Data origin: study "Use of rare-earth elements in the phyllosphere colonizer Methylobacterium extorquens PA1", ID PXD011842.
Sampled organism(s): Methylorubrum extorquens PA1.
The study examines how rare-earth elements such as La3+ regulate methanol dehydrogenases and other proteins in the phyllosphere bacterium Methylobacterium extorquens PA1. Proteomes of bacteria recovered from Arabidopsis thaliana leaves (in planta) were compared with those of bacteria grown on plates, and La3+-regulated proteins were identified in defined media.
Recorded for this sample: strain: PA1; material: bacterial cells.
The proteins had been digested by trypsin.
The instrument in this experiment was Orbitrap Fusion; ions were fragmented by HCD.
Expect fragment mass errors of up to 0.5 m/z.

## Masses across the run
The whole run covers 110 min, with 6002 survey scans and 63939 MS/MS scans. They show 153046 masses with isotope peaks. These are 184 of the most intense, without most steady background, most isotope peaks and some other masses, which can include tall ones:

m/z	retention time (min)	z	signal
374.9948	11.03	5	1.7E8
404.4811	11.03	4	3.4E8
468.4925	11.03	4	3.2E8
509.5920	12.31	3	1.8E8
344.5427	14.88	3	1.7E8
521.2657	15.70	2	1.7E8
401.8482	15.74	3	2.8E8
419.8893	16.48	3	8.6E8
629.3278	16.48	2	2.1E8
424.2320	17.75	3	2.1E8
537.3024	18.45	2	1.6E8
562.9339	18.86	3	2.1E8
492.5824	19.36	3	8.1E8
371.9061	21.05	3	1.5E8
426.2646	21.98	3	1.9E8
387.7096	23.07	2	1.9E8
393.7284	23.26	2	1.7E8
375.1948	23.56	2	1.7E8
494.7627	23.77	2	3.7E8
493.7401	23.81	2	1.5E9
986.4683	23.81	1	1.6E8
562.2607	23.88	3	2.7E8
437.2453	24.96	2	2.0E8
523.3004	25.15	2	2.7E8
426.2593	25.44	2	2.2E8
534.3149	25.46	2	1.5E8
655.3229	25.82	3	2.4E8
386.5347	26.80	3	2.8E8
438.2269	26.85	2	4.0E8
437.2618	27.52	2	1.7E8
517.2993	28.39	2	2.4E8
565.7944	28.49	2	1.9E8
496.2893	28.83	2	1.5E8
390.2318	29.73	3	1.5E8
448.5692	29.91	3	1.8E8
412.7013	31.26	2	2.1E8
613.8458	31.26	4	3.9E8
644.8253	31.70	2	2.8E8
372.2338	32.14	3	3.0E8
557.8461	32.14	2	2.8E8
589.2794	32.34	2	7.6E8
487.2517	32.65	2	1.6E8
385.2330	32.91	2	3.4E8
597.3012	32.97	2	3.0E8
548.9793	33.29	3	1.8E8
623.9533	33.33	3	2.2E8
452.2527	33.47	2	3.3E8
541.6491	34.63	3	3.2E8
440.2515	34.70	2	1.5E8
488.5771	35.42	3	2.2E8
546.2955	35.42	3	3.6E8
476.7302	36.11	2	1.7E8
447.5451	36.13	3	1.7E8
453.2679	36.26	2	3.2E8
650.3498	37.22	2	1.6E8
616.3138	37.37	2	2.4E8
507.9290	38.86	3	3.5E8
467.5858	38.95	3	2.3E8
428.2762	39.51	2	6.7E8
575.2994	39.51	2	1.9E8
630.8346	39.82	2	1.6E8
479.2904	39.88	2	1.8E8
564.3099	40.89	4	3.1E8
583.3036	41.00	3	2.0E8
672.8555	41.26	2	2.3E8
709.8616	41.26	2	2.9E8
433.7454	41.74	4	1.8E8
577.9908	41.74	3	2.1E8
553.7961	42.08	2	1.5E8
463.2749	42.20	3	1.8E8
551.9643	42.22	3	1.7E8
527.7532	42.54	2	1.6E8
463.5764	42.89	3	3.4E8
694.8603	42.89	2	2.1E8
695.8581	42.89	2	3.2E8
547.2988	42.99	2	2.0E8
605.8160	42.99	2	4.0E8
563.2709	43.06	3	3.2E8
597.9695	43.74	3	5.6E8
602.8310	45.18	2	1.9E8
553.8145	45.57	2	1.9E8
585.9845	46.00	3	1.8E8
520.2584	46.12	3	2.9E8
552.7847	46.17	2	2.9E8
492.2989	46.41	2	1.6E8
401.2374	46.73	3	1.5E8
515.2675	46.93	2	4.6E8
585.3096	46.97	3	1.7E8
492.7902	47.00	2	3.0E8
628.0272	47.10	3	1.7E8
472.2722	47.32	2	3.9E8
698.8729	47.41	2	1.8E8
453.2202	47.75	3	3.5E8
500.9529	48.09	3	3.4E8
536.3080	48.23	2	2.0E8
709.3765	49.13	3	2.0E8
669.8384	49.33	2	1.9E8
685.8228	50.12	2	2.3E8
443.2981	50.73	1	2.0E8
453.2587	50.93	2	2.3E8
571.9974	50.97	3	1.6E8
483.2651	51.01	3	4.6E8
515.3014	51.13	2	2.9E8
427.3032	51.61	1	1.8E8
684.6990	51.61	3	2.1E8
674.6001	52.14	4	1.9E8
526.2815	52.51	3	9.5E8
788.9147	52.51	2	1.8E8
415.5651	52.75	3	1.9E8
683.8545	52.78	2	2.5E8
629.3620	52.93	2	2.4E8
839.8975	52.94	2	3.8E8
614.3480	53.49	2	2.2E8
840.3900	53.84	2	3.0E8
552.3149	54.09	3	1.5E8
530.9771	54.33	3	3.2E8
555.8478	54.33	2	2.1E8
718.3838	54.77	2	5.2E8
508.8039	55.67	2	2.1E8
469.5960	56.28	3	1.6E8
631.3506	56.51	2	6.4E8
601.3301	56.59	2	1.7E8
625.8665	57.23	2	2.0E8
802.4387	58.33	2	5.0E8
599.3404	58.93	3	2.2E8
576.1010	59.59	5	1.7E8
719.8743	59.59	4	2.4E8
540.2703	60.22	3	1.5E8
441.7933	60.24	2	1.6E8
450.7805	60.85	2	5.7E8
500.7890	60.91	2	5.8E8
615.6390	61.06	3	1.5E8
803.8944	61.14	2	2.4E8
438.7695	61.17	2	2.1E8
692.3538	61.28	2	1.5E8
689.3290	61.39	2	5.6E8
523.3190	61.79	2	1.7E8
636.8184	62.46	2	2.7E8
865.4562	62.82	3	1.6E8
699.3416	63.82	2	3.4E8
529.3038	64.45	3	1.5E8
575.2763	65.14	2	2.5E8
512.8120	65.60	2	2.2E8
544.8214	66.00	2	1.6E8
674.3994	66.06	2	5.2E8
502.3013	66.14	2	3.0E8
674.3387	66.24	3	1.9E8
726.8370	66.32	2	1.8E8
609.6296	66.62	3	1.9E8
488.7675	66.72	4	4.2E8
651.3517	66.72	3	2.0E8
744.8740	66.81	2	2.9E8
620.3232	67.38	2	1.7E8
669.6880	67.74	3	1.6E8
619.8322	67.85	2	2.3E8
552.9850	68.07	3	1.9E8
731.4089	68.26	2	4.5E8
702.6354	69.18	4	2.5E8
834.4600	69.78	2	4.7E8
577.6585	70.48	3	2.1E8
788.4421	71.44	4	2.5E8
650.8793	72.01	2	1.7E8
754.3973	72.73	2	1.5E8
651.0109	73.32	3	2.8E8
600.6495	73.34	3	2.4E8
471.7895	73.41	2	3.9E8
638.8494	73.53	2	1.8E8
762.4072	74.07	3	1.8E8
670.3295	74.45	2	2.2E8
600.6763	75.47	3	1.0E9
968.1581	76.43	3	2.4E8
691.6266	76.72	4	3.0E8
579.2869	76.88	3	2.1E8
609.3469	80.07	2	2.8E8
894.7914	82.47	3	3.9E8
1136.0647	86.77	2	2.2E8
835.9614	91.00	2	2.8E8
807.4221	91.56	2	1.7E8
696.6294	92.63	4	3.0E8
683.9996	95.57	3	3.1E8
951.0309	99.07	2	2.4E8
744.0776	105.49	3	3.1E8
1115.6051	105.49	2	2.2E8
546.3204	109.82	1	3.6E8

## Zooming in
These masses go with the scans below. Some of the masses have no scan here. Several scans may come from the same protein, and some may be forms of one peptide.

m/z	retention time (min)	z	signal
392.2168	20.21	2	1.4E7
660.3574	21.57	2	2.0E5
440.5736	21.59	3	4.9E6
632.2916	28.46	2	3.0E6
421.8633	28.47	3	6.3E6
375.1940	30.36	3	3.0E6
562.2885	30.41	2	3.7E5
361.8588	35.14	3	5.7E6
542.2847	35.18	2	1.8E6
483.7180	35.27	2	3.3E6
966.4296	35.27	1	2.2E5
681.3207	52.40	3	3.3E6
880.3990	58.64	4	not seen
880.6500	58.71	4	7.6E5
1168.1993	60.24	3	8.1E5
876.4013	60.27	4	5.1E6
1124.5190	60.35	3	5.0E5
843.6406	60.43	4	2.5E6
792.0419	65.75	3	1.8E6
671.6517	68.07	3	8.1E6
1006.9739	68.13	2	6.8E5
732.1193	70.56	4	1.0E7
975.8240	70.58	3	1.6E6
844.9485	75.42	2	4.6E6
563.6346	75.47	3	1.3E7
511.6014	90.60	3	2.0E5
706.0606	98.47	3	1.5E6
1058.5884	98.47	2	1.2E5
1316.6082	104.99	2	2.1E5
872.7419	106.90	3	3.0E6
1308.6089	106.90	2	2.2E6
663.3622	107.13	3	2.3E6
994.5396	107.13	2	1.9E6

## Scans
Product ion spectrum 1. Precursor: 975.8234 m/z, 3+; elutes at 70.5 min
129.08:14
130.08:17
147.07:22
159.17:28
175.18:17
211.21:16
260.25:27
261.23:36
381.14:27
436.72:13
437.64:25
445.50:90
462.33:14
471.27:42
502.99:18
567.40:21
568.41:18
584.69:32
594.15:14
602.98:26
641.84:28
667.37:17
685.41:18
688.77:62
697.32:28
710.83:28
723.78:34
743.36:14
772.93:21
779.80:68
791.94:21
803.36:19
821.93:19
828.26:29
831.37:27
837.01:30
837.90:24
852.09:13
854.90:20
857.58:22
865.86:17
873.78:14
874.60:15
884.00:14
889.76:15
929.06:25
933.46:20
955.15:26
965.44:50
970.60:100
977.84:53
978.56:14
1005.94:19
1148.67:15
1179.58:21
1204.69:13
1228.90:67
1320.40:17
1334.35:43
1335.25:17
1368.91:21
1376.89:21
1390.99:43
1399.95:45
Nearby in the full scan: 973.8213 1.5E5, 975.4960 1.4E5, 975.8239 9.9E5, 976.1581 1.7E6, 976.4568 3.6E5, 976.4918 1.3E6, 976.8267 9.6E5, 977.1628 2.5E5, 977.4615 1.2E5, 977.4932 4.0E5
First choice: WTSAPRPQLTDDLYNYDYRVPNLK
Est. probability: 0.90
Source protein: Amidinotransferase (gatm, A0A1S1P0T0, Methylorubrum extorquens)
Fragment assignments:
129.08  y1-18
130.08  y1-17
147.07  y1
159.17  imm(W)
260.25  y2
445.50  y7(2+)
471.27  y4
502.99  y8(2+)
584.69  y9(2+)
710.83  y17(3+)
743.36  y18(3+)
779.80  y12(2+)
837.01  y13(2+)
889.76  b22(3+) or y7

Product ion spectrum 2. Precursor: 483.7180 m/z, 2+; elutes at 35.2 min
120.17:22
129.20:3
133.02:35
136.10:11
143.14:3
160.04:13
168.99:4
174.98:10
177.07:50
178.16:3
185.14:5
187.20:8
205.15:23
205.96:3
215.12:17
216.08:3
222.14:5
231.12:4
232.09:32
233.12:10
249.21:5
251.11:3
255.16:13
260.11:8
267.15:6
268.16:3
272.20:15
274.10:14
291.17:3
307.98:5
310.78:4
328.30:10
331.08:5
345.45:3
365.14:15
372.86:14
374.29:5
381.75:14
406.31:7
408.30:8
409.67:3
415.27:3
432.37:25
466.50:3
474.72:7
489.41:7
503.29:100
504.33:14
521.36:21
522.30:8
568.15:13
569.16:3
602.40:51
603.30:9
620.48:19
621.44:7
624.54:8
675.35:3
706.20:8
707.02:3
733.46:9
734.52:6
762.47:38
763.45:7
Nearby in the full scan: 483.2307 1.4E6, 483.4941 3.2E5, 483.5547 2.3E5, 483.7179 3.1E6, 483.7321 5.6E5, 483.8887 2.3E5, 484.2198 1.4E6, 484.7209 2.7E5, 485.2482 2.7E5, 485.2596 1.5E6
First choice: GFC[+57.0215]VAC[+57.0215]PR
Est. probability: 0.99
Source protein: Amidinotransferase (gatm, A0A1S1P0T0, Methylorubrum extorquens)
Fragment assignments:
120.17  imm(F)
177.07  a2
187.20  b2-18
205.15  b2
255.16  y2-17
272.20  y2
365.14  b3
381.75  y6(2+)
415.27  y3-17
432.37  y3
474.72  precursor-18(2+)
503.29  y4
504.33  y4+i
602.40  y5
603.30  y5+i
762.47  y6
763.45  y6+i

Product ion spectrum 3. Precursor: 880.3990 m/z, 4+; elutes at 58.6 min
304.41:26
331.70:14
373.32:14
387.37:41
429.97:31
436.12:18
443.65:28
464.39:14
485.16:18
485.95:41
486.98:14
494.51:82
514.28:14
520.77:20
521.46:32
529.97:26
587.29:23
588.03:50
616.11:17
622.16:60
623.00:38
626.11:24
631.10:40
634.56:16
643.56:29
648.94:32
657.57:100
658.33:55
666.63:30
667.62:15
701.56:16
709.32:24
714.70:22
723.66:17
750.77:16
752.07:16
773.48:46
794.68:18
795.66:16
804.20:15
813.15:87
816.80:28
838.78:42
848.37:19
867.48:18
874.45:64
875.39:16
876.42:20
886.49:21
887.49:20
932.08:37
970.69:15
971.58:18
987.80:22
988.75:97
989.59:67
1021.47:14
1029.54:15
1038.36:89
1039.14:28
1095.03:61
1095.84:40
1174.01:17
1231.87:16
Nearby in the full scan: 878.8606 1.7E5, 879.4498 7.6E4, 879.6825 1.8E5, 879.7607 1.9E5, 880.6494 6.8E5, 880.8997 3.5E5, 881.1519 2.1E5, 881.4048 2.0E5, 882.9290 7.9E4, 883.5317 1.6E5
First choice: M[+15.9949]DREPQITADSALVNDASSTGFSQGYEGRDER
Est. probability: 0.90
Source protein: Amidinotransferase (gatm, A0A1S1P0T0, Methylorubrum extorquens)
Fragment assignments:
304.41  y2
387.37  b6(2+)
443.65  b7(2+)
494.51  b8(2+)
529.97  b9(2+)
587.29  b10(2+)
631.10  b11(2+)
666.63  b12(2+)
773.48  b6
886.49  b7
988.75  y18(2+)
1038.36  y19(2+)
1174.01  y22(2+)

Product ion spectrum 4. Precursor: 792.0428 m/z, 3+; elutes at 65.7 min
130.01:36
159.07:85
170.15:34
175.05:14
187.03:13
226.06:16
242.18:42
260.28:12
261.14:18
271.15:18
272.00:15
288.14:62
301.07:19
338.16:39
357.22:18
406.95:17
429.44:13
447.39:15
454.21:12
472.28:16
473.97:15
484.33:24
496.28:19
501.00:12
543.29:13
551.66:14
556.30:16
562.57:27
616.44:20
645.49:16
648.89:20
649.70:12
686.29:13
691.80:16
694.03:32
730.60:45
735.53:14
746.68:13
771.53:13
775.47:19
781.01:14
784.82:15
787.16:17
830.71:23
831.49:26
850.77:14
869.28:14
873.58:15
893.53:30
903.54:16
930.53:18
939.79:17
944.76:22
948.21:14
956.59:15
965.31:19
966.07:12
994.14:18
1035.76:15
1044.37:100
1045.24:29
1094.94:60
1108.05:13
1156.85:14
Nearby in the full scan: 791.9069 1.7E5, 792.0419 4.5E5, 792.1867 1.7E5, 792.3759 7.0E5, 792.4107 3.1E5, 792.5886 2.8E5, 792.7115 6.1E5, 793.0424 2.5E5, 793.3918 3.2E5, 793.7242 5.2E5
First choice: WTSAPRPQLTDDLYNYDYR
Est. probability: 0.99
Source protein: Amidinotransferase (gatm, A0A1S1P0T0, Methylorubrum extorquens)
Fragment assignments:
159.07  imm(W)
175.05  y1
260.28  a2
288.14  b2
338.16  y2
357.22  b3-18
447.39  y6(2+)
543.29  b5
616.44  y4
730.60  y5
893.53  y6
965.31  y15(2+)
1044.37  y17(2+)
1094.94  y18(2+)

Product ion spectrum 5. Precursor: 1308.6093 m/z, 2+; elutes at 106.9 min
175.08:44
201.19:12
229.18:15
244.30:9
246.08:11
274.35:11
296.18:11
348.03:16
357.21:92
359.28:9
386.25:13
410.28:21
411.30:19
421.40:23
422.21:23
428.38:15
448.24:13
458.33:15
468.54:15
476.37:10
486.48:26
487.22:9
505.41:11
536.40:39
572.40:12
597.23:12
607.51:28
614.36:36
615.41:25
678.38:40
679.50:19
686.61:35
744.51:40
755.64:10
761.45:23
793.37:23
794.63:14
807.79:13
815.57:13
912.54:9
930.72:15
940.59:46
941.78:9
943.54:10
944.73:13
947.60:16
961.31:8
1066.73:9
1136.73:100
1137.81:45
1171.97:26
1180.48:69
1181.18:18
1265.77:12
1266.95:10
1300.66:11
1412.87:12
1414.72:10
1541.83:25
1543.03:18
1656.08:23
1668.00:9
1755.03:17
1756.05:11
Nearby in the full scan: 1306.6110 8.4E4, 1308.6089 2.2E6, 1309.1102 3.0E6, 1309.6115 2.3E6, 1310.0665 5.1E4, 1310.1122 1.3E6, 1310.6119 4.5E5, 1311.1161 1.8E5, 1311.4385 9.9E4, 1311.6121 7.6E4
First choice: AGEPMQFTVNEFEPVFDAADFVR
Est. probability: 0.99
Source protein: Amidinotransferase (gatm, A0A1S1P0T0, Methylorubrum extorquens)
Fragment assignments:
175.08  y1
274.35  y2
421.40  y3
458.33  a5
536.40  y4
607.51  y5
614.36  b6
678.38  y6
679.50  y6+i
744.51  b7-17
761.45  b7
793.37  y7
940.59  y8
941.78  y8+i
943.54  b9-18
1136.73  y10
1137.81  y10+i
1180.48  y20(2+)
1265.77  y11
1266.95  y11+i
1412.87  y12
1541.83  y13
1543.03  y13+i
1755.03  y15
1756.05  y15+i

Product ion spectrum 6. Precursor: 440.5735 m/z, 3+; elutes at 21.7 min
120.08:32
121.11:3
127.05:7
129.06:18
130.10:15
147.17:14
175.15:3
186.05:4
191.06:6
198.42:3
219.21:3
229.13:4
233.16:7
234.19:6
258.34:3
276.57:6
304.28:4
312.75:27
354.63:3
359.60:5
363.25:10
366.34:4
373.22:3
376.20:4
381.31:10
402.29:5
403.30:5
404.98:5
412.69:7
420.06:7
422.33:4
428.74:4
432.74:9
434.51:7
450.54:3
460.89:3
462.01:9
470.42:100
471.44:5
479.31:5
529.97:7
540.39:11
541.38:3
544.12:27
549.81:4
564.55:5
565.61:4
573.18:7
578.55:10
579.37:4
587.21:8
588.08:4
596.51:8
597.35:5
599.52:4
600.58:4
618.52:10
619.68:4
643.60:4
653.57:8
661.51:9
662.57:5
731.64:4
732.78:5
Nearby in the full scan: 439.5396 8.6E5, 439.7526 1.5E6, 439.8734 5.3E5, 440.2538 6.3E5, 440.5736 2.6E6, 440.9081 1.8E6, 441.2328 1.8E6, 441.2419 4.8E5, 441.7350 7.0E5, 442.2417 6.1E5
First choice: VRRPDTVDFSK
Est. probability: 0.99
Source protein: Amidinotransferase (gatm, A0A1S1P0T0, Methylorubrum extorquens)
Fragment assignments:
120.08  imm(F)
129.06  b2(2+) or y1-18
147.17  y1
312.75  b5(2+)
381.31  y3
470.42  b8(2+)
544.12  b9(2+)
578.55  b10-18(2+)

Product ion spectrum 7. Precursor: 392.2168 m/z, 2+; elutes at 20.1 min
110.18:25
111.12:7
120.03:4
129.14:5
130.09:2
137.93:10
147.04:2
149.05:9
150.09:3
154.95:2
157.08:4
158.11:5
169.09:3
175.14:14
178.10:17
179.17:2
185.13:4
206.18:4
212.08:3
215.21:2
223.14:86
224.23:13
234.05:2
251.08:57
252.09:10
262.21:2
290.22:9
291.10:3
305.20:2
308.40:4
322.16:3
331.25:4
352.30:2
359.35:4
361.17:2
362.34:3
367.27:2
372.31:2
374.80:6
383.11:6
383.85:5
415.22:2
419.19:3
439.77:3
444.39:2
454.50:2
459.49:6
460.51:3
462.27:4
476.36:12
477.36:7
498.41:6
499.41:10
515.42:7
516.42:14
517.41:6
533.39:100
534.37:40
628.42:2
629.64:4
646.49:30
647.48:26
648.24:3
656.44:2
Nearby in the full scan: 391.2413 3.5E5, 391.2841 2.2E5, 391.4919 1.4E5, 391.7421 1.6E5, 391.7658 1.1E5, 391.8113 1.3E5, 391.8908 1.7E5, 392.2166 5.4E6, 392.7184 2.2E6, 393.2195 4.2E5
First choice: HLGPGFR
Est. probability: 0.99
Source protein: Amidinotransferase (gatm, A0A1S1P0T0, Methylorubrum extorquens)
Fragment assignments:
175.14  y1
223.14  a2
251.08  b2
290.22  b3-18
308.40  b3
444.39  b5-18
462.27  b5
476.36  y4
516.42  y5-17
517.41  y5-17+i
533.39  y5
534.37  y5+i
646.49  y6

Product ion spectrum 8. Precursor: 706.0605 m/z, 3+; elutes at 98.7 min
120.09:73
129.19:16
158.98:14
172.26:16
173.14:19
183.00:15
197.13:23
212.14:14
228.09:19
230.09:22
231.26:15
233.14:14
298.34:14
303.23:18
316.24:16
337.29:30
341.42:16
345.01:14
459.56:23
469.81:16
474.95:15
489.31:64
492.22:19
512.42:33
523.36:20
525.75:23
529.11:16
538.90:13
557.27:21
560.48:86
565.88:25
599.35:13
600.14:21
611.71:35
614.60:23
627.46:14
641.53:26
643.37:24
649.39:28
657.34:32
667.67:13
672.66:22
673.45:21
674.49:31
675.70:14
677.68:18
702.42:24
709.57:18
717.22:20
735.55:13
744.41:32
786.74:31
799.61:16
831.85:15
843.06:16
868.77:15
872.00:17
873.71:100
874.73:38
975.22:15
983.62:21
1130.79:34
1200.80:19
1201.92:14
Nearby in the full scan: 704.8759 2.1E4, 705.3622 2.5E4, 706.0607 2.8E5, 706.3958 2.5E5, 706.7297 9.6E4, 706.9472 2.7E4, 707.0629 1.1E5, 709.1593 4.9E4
First choice: KLAQAELDNFISILAGEGVK
Est. probability: 0.99
Source protein: Amidinotransferase (gatm, A0A1S1P0T0, Methylorubrum extorquens)
Fragment assignments:
120.09  imm(F)
129.19  y1-18
303.23  y3
489.31  y5
512.42  b5
560.48  y6
565.88  b10(2+)
641.53  b6
786.74  y8
843.06  b16(2+)
873.71  y9
874.73  y9+i
983.62  b9
1130.79  b10

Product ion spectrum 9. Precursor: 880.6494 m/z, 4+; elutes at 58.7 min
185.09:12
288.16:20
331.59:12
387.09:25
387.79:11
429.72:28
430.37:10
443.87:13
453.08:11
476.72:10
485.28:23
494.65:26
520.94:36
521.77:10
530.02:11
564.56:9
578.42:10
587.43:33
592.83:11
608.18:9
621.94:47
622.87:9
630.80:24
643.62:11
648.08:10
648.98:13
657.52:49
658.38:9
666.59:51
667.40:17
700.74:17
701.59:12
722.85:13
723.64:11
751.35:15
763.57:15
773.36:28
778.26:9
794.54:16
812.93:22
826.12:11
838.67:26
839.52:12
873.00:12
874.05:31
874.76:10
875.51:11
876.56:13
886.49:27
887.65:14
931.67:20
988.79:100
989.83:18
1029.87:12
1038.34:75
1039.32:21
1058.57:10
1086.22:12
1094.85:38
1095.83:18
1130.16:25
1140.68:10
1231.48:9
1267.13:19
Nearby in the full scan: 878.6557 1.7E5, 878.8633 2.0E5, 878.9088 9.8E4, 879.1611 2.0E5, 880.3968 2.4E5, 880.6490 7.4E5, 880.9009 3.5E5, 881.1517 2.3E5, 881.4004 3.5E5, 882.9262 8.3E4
First choice: M[+15.9949]DREPQITADSALVN[+0.9840]DASSTGFSQGYEGRDER
Est. probability: 0.45
Also possible: M[+15.9949]DREPQITADSALVNDASSTGFSQGYEGRDER selected as M+1 (prob. 0.45)
A deamidated peptide is hard to tell from a heavier isotope of the unmodified one.
Source protein: Amidinotransferase (gatm, A0A1S1P0T0, Methylorubrum extorquens)
Fragment assignments under the best match:
288.16  y4(2+)
387.09  b6(2+)
443.87  b7(2+)
587.43  b10(2+)
630.80  b11(2+)
666.59  b12(2+)
722.85  b13(2+)
751.35  y13(2+)
773.36  b6
874.05  y16(2+)
886.49  b7
931.67  y17(2+)
988.79  y18(2+)
1038.34  y19(2+)
1058.57  b9
1094.85  y20(2+)
1231.48  y23(2+)
1267.13  y24(2+)

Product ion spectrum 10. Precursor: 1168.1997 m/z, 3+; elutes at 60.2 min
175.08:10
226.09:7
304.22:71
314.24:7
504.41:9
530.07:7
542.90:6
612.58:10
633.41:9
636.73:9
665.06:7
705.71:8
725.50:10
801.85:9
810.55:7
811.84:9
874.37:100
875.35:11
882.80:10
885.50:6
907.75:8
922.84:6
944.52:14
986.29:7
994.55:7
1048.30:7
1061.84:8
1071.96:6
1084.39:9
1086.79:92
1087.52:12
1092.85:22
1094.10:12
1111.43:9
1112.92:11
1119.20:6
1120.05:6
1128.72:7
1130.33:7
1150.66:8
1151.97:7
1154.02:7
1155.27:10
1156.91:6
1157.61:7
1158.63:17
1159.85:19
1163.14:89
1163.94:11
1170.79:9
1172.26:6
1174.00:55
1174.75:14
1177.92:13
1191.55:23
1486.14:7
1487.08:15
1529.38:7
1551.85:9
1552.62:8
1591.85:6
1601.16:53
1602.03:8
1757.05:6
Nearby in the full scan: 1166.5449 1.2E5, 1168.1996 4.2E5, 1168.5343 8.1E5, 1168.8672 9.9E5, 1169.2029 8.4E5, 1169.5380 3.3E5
First choice: MDREPQITADSALVNDASSTGFSQGYEGRDER
Est. probability: 0.90
Source protein: Amidinotransferase (gatm, A0A1S1P0T0, Methylorubrum extorquens)
Fragment assignments:
175.08  y1
304.22  y2
874.37  y16(2+)
1130.33  y21(2+)
1154.02  b22(2+)
1157.61  b10
1174.00  y22(2+)
1486.14  y28(2+)
1757.05  b16

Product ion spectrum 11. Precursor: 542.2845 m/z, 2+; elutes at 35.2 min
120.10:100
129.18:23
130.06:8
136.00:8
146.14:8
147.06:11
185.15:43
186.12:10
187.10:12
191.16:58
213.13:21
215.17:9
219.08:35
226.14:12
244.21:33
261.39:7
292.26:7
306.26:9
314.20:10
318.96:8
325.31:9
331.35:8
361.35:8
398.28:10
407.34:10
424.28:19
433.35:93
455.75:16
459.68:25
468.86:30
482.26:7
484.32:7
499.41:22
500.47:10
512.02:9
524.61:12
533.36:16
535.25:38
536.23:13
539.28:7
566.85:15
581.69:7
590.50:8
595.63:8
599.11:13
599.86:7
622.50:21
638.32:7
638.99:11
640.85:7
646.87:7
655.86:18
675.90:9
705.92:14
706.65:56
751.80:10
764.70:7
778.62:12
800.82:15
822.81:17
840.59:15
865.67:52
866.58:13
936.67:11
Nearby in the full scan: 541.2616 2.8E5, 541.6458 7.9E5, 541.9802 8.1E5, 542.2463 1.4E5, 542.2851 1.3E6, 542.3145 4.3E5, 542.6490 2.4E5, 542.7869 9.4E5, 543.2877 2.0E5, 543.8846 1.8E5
First choice: FASGWKYPK
Est. probability: 0.99
Source protein: Amidinotransferase (gatm, A0A1S1P0T0, Methylorubrum extorquens)
Fragment assignments:
129.18  y1-18
136.00  imm(Y)
147.06  y1
191.16  a2
219.08  b2
226.14  y2-18
244.21  y2
306.26  b3
361.35  y5(2+)
407.34  y3
433.35  y7(2+)
468.86  y8(2+)
533.36  precursor-18(2+)
535.25  y4
536.23  y4+i
778.62  y6
840.59  b7
865.67  y7
866.58  y7+i
936.67  y8

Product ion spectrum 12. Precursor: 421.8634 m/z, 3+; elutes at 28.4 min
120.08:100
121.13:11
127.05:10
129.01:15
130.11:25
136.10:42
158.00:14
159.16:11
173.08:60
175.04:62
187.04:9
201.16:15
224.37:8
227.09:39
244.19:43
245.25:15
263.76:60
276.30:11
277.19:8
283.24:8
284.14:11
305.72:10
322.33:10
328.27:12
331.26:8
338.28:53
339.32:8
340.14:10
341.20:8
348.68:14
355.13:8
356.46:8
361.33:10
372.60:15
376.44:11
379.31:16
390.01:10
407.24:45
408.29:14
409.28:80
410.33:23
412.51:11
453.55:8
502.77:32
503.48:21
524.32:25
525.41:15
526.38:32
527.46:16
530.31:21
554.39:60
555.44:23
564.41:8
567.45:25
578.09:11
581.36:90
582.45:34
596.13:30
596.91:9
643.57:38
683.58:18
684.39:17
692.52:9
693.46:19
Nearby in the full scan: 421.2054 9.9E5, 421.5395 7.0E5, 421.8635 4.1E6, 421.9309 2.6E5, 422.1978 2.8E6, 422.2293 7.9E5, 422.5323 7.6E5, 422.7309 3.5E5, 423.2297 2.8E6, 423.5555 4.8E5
First choice: SRYFEGDAYR
Est. probability: 0.99
Source protein: Amidinotransferase (gatm, A0A1S1P0T0, Methylorubrum extorquens)
Fragment assignments:
120.08  imm(F)
136.10  imm(Y)
175.04  y1
244.19  b2
338.28  y2
379.31  a3
407.24  b3
408.29  b3+i
409.28  y3
410.33  y3+i
524.32  y4
554.39  b4
555.44  b4+i
564.41  y5-17
581.36  y5
582.45  y5+i

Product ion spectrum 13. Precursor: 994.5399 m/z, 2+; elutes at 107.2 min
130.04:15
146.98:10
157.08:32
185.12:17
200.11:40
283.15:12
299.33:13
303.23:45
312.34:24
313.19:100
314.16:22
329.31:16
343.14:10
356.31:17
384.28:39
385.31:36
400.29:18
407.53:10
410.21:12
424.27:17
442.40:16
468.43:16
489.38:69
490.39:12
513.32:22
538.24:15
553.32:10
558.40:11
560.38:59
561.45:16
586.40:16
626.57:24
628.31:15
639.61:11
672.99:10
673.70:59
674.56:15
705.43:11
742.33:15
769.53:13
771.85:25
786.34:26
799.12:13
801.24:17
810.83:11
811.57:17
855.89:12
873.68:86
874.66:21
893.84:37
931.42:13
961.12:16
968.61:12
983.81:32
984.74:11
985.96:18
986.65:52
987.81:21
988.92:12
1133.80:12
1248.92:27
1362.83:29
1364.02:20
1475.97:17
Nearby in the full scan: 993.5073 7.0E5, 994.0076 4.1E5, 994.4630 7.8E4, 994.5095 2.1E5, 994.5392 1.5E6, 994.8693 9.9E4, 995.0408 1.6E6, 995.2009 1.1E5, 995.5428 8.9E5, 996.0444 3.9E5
Relative to scan 8, this peptide measures about 128.09 Da lighter. Shared peaks include scan 8's y3, y5, y6 and y9. Moved by the same mass: scan 8's b5 to 384.28 (b4 here), b6 to 513.32 (b5 here).
First choice: LAQAELDNFISILAGEGVK
Est. probability: 0.99
Source protein: Amidinotransferase (gatm, A0A1S1P0T0, Methylorubrum extorquens)
Fragment assignments:
157.08  a2
185.12  b2
303.23  y3
313.19  b3
356.31  a4
384.28  b4
489.38  y5
490.39  y5+i
513.32  b5
560.38  y6
561.45  y6+i
769.53  y8-17
873.68  y9
874.66  y9+i
968.61  y10-18
986.65  y10
987.81  y10+i
1133.80  y11
1362.83  y13
1364.02  y13+i
1475.97  y14

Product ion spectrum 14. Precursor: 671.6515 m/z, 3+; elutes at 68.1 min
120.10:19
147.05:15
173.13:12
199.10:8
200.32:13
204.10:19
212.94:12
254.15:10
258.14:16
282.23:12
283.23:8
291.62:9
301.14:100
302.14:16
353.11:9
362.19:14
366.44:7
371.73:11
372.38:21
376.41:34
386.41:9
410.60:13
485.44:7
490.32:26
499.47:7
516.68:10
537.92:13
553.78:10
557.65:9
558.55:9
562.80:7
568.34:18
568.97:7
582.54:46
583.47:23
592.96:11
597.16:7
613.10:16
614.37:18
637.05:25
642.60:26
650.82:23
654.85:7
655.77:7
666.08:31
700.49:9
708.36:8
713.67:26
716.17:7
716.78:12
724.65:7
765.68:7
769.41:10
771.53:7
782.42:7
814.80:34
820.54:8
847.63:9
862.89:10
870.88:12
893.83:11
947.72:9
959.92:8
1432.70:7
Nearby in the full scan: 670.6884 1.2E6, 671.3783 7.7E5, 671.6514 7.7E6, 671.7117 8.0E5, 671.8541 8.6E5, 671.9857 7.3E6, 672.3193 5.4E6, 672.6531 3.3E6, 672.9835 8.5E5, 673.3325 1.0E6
First choice: C[+57.0215]PQPMHIDSSFMPLAPGK
Est. probability: 0.99
Source protein: Amidinotransferase (gatm, A0A1S1P0T0, Methylorubrum extorquens)
Fragment assignments:
120.10  imm(F)
147.05  y1
204.10  y2
258.14  b2
301.14  y3
372.38  y4
376.41  b6(2+)
386.41  b3
485.44  y5
490.32  b8(2+)
568.34  b10-18(2+)
582.54  y6
583.47  y6+i
597.16  b5-17
614.37  b5
650.82  b11(2+)
666.08  precursor-18(3+)
700.49  y13(2+)
713.67  y7
716.78  b12(2+)
814.80  y15(2+)
947.72  y9

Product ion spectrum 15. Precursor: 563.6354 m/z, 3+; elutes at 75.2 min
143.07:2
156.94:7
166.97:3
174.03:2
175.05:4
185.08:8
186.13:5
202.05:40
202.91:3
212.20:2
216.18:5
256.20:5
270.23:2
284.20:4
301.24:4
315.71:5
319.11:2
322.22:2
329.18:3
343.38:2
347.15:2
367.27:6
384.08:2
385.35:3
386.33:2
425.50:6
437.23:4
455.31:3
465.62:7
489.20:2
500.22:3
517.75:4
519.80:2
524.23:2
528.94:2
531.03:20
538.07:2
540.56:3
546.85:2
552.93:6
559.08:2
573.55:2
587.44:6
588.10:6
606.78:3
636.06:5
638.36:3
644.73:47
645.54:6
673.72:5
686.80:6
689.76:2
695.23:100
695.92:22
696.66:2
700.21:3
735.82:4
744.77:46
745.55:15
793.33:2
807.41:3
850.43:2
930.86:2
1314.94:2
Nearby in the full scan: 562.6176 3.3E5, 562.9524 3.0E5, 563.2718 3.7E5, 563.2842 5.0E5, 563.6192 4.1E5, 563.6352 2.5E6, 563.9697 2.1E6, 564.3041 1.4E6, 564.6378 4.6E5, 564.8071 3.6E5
First choice: SNVTNLMGIEWLRR
Est. probability: 0.99
Source protein: Amidinotransferase (gatm, A0A1S1P0T0, Methylorubrum extorquens)
Fragment assignments:
174.03  a2
175.05  y1
185.08  b2-17
202.05  b2
284.20  b3-17
301.24  b3
531.03  y8(2+)
587.44  y9(2+)
644.73  y10(2+)
695.23  y11(2+)
744.77  y12(2+)

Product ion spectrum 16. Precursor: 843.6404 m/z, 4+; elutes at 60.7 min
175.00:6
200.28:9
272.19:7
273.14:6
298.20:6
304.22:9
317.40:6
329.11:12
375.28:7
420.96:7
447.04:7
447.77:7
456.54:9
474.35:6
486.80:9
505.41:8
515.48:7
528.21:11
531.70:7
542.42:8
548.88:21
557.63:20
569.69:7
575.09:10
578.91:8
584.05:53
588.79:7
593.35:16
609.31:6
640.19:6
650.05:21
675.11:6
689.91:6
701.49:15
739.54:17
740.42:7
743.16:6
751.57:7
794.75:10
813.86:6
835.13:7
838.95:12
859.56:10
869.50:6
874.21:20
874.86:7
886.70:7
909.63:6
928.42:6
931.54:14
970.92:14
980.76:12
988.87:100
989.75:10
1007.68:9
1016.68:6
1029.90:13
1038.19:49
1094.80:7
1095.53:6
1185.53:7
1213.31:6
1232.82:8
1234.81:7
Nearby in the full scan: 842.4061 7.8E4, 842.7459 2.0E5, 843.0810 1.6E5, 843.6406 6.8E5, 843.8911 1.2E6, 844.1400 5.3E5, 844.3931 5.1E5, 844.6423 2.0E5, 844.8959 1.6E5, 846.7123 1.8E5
Against scan 10, the neutral mass is about 131.04 Da lighter. Recurring here: scan 10's y1, y2 and y16(2+).
First choice: DREPQITADSALVNDASSTGFSQGYEGRDER
Est. probability: 0.99
Source protein: Amidinotransferase (gatm, A0A1S1P0T0, Methylorubrum extorquens)
Fragment assignments:
175.00  y1
272.19  b2
304.22  y2
420.96  b7(2+)
456.54  b8(2+)
557.63  b10(2+)
575.09  y4
584.05  b11-18(2+)
609.31  b5-17
739.54  b6
740.42  b6+i
751.57  y13(2+)
794.75  y14(2+)
874.21  y16(2+)
931.54  y17(2+)
988.87  y18(2+)
1038.19  y19(2+)
1094.80  y20(2+)
1095.53  b10-18

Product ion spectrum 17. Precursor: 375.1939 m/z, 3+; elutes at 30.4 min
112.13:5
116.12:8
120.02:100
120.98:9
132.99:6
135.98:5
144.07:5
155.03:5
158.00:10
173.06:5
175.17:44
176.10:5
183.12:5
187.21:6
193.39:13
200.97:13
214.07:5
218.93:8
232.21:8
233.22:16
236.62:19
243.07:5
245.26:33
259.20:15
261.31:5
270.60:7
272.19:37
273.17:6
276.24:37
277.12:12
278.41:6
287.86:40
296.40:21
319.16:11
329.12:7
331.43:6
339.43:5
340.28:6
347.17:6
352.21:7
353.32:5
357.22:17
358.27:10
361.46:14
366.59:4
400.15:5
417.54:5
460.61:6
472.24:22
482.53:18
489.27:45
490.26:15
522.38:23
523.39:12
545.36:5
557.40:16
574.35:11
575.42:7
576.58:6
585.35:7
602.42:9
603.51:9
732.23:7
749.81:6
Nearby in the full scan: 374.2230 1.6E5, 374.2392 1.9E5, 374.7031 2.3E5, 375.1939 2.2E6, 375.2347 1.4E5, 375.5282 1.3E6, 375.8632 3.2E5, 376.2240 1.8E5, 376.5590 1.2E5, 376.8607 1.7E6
First choice: C[+57.0215]GRDLFVTR
Est. probability: 0.95
Source protein: Amidinotransferase (gatm, A0A1S1P0T0, Methylorubrum extorquens)
Fragment assignments:
120.02  imm(F)
175.17  y1
245.26  b4(2+)
259.20  y2-17
276.24  y2
357.22  b3-17 or y3-18
482.53  y8(2+)
489.27  b4
490.26  b4+i
522.38  y4
602.42  b5

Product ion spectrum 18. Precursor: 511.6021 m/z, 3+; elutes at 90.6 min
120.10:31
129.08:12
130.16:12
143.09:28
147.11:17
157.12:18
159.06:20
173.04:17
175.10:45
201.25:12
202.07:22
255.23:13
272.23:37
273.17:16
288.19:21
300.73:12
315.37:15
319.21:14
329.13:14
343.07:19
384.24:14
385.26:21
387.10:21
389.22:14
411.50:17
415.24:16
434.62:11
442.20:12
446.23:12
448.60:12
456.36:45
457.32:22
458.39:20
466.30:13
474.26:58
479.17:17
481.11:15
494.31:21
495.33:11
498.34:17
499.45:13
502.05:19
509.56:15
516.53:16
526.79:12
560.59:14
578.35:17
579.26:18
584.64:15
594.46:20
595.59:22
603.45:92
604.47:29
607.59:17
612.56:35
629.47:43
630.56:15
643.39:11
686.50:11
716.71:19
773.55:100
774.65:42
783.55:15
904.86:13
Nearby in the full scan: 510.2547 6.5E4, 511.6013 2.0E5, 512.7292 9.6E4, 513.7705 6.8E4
Against scan 15, this peptide measures about 156.10 Da lighter. The peaks in common include that scan's b2 and y1. Moved by the same mass, divided by the ion's charge: scan 15's y9(2+) to 509.56 (y8(2+) here).
First choice: SNVTNLMGIEWLR
Est. probability: 0.99
Source protein: Amidinotransferase (gatm, A0A1S1P0T0, Methylorubrum extorquens)
Fragment assignments:
157.12  y1-18
159.06  imm(W)
175.10  y1
202.07  b2
288.19  y2
315.37  b6(2+)
384.24  b4-18
385.26  b4-17
456.36  y3-18
474.26  y3
498.34  b5-18
509.56  y8(2+)
603.45  y4
604.47  y4+i
629.47  b6
630.56  b6+i
773.55  y6
774.65  y6+i

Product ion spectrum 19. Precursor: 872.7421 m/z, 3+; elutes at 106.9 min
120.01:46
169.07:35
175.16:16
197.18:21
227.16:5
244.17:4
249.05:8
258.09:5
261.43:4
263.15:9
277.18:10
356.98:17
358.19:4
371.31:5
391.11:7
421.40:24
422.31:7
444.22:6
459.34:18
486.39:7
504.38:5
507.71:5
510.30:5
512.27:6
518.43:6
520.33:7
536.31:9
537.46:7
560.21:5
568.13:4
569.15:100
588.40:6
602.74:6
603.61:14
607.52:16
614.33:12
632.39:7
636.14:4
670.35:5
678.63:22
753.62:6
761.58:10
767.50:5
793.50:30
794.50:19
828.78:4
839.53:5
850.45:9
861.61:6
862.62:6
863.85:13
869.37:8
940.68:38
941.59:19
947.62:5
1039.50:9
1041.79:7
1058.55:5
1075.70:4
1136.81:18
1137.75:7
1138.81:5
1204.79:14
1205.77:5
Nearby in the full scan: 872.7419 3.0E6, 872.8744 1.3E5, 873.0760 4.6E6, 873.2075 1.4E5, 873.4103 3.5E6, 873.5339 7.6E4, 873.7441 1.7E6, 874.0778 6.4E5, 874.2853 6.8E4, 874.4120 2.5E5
The same neutral mass as scan 5, in a different charge state and at about the same time. Shared peaks include scan 5's y1, y3, y4, y5, y6, y7, y8 and y10.
First choice: AGEPMQFTVNEFEPVFDAADFVR
Est. probability: 0.99
Source protein: Amidinotransferase (gatm, A0A1S1P0T0, Methylorubrum extorquens)
Fragment assignments:
120.01  imm(F)
175.16  y1
258.09  b3
421.40  y3
422.31  y3+i
486.39  b5
518.43  y4-18
536.31  y4
569.15  y10(2+)
607.52  y5
614.33  b6
678.63  y6
761.58  b7
793.50  y7
794.50  y7+i
828.78  y14(2+)
940.68  y8
941.59  y8+i
1039.50  y9
1058.55  b10-17
1075.70  b10
1136.81  y10
1137.75  y10+i
1204.79  b11
1205.77  b11+i

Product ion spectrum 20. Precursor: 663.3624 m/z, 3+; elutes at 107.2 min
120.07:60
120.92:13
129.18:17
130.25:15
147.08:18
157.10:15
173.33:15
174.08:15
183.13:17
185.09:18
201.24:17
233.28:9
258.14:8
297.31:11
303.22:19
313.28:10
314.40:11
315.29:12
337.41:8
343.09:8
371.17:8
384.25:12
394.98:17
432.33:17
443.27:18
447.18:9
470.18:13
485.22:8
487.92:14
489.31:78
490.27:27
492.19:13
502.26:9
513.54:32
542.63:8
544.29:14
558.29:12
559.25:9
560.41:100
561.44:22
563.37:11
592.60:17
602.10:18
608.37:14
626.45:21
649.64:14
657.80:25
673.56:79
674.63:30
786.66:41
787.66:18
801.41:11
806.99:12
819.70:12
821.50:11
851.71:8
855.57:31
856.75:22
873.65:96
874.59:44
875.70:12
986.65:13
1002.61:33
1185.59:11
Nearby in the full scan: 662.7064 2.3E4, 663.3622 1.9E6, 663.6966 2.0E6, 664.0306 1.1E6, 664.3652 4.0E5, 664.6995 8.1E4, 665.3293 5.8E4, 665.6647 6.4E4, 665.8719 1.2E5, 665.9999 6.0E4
The same neutral mass as scan 13, at another charge and at about the same time. Shared peaks include scan 13's b3, b4, b5, y3, y5, y6, y9 and y10.
First choice: LAQAELDNFISILAGEGVK
Est. probability: 0.99
Source protein: Amidinotransferase (gatm, A0A1S1P0T0, Methylorubrum extorquens)
Fragment assignments:
120.07  imm(F)
129.18  y1-18
147.08  y1
185.09  b2
303.22  y3
313.28  b3
337.41  y7(2+)
384.25  b4
432.33  y4
489.31  y5
490.27  y5+i
513.54  b5
560.41  y6
561.44  y6+i
602.10  b11(2+)
608.37  b6-18
626.45  b6
649.64  b12-18(2+)
657.80  precursor-18(3+)
673.56  y7
674.63  y7+i
786.66  y8
787.66  y8+i
855.57  b8
856.75  b8+i
873.65  y9
874.59  y9+i
986.65  y10
1002.61  b9

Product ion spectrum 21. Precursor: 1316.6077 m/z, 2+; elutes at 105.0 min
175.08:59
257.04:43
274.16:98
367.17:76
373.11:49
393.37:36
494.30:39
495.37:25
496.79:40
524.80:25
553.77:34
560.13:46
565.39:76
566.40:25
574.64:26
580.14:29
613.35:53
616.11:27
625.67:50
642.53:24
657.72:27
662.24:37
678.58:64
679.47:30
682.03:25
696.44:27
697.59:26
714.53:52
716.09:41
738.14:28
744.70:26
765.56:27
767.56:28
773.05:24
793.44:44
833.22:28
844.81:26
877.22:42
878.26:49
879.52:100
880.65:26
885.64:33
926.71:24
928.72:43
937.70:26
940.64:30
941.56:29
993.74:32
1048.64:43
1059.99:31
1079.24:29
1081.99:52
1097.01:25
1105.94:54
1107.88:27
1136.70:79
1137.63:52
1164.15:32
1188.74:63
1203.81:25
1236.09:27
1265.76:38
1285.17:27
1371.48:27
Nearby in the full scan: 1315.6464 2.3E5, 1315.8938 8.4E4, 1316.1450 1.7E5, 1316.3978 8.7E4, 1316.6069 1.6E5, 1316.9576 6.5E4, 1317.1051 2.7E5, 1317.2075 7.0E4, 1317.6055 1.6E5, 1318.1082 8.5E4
Against scan 19, this peptide measures about 16.00 Da heavier. Shared peaks include scan 19's y1, y6, y7, y8 and y10.
First choice: AGEPM[+15.9949]QFTVNEFEPVFDAADFVR
Est. probability: 0.90
Source protein: Amidinotransferase (gatm, A0A1S1P0T0, Methylorubrum extorquens)
Fragment assignments:
175.08  y1
274.16  y2
678.58  y6
679.47  y6+i
793.44  y7
878.26  b8 or y15(2+)
928.72  y16(2+)
940.64  y8
1136.70  y10
1137.63  y10+i
1265.76  y11

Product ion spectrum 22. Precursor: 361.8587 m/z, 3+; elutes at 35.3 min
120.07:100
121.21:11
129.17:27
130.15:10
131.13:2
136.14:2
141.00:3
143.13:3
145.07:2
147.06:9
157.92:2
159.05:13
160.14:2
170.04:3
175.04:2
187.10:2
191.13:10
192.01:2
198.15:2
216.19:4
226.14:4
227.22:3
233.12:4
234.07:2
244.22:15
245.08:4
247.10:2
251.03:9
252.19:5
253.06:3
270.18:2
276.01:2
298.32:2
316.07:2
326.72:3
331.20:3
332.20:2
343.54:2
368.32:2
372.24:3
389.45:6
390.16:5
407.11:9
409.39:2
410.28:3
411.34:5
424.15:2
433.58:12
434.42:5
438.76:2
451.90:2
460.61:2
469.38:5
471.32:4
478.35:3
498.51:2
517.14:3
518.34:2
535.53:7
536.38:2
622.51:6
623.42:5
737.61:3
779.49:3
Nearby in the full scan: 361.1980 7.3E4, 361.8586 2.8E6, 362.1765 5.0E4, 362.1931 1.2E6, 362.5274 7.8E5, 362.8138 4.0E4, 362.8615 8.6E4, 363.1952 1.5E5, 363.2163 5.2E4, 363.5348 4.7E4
The same neutral mass as scan 11, in a different charge state and at about the same time. Shared peaks include scan 11's y1, y2, y3 and y7(2+).
First choice: FASGWKYPK
Est. probability: 0.98
Source protein: Amidinotransferase (gatm, A0A1S1P0T0, Methylorubrum extorquens)
Fragment assignments:
120.07  imm(F)
129.17  y1-18
147.06  y1
159.05  imm(W)
191.13  a2
226.14  y2-18
244.22  y2
407.11  y3
433.58  y7(2+)

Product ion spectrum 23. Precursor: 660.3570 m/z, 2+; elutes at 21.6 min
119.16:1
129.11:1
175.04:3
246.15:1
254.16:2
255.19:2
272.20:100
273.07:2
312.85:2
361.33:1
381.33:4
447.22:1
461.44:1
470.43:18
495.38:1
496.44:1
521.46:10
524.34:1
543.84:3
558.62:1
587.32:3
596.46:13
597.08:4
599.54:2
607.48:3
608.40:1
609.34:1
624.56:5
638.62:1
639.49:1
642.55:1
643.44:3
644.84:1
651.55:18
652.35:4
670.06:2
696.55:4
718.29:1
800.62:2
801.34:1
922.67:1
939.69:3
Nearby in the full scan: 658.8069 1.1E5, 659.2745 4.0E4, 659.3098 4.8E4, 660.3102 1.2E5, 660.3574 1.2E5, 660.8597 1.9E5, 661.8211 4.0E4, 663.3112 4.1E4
Same neutral mass as scan 6, at another charge and at about the same time. The peaks in common include that scan's b8(2+), b9(2+) and y3.
First choice: VRRPDTVDFSK
Est. probability: 0.98
Source protein: Amidinotransferase (gatm, A0A1S1P0T0, Methylorubrum extorquens)
Fragment assignments:
381.33  y3
470.43  b8(2+)
543.84  b9(2+)
596.46  a5
607.48  b5-17
608.40  b5-17+i
624.56  b5
651.55  precursor-18(2+)
696.55  y6
939.69  b8

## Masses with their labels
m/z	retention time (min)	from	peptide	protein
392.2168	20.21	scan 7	HLGPGFR	gatm
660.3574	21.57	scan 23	VRRPDTVDFSK	gatm
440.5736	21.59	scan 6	VRRPDTVDFSK	gatm
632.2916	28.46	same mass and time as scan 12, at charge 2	SRYFEGDAYR	gatm
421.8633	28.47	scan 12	SRYFEGDAYR	gatm
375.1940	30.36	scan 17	C[+57.0215]GRDLFVTR	gatm
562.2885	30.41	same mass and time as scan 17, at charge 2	C[+57.0215]GRDLFVTR	gatm
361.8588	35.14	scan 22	FASGWKYPK	gatm
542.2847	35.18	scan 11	FASGWKYPK	gatm
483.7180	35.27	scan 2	GFC[+57.0215]VAC[+57.0215]PR	gatm
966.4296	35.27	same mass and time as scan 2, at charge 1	GFC[+57.0215]VAC[+57.0215]PR	gatm
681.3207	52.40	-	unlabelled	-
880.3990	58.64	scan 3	M[+15.9949]DREPQITADSALVNDASSTGFSQGYEGRDER	gatm
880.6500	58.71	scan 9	M[+15.9949]DREPQITADSALVN[+0.9840]DASSTGFSQGYEGRDER (uncertain)	gatm
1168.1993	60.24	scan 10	MDREPQITADSALVNDASSTGFSQGYEGRDER	gatm
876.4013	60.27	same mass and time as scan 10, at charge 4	MDREPQITADSALVNDASSTGFSQGYEGRDER	gatm
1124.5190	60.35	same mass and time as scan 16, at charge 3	DREPQITADSALVNDASSTGFSQGYEGRDER	gatm
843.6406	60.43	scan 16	DREPQITADSALVNDASSTGFSQGYEGRDER	gatm
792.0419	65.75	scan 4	WTSAPRPQLTDDLYNYDYR	gatm
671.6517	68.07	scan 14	C[+57.0215]PQPMHIDSSFMPLAPGK	gatm
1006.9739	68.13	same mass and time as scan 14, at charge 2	C[+57.0215]PQPMHIDSSFMPLAPGK	gatm
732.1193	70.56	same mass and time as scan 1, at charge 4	WTSAPRPQLTDDLYNYDYRVPNLK	gatm
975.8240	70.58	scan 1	WTSAPRPQLTDDLYNYDYRVPNLK	gatm
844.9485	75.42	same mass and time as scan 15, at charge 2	SNVTNLMGIEWLRR	gatm
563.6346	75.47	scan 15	SNVTNLMGIEWLRR	gatm
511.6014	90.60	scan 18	SNVTNLMGIEWLR	gatm
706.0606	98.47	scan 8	KLAQAELDNFISILAGEGVK	gatm
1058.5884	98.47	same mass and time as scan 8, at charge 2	KLAQAELDNFISILAGEGVK	gatm
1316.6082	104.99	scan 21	AGEPM[+15.9949]QFTVNEFEPVFDAADFVR	gatm
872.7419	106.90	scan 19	AGEPMQFTVNEFEPVFDAADFVR	gatm
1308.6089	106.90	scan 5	AGEPMQFTVNEFEPVFDAADFVR	gatm
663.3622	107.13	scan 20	LAQAELDNFISILAGEGVK	gatm
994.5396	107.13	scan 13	LAQAELDNFISILAGEGVK	gatm

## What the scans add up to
- Scans 1, 2, 3, 4, 5, 6, 7, 8, 9, 10, 11, 12, 13, 14, 15, 16, 17, 18, 19, 20, 21, 22 and 23: 16 peptides of Amidinotransferase (gatm, A0A1S1P0T0, Methylorubrum extorquens). These scans cover residues 1-32, 86-94, 98-128, 139-146, 165-174, 187-263 and 271-288 of its 397 residues.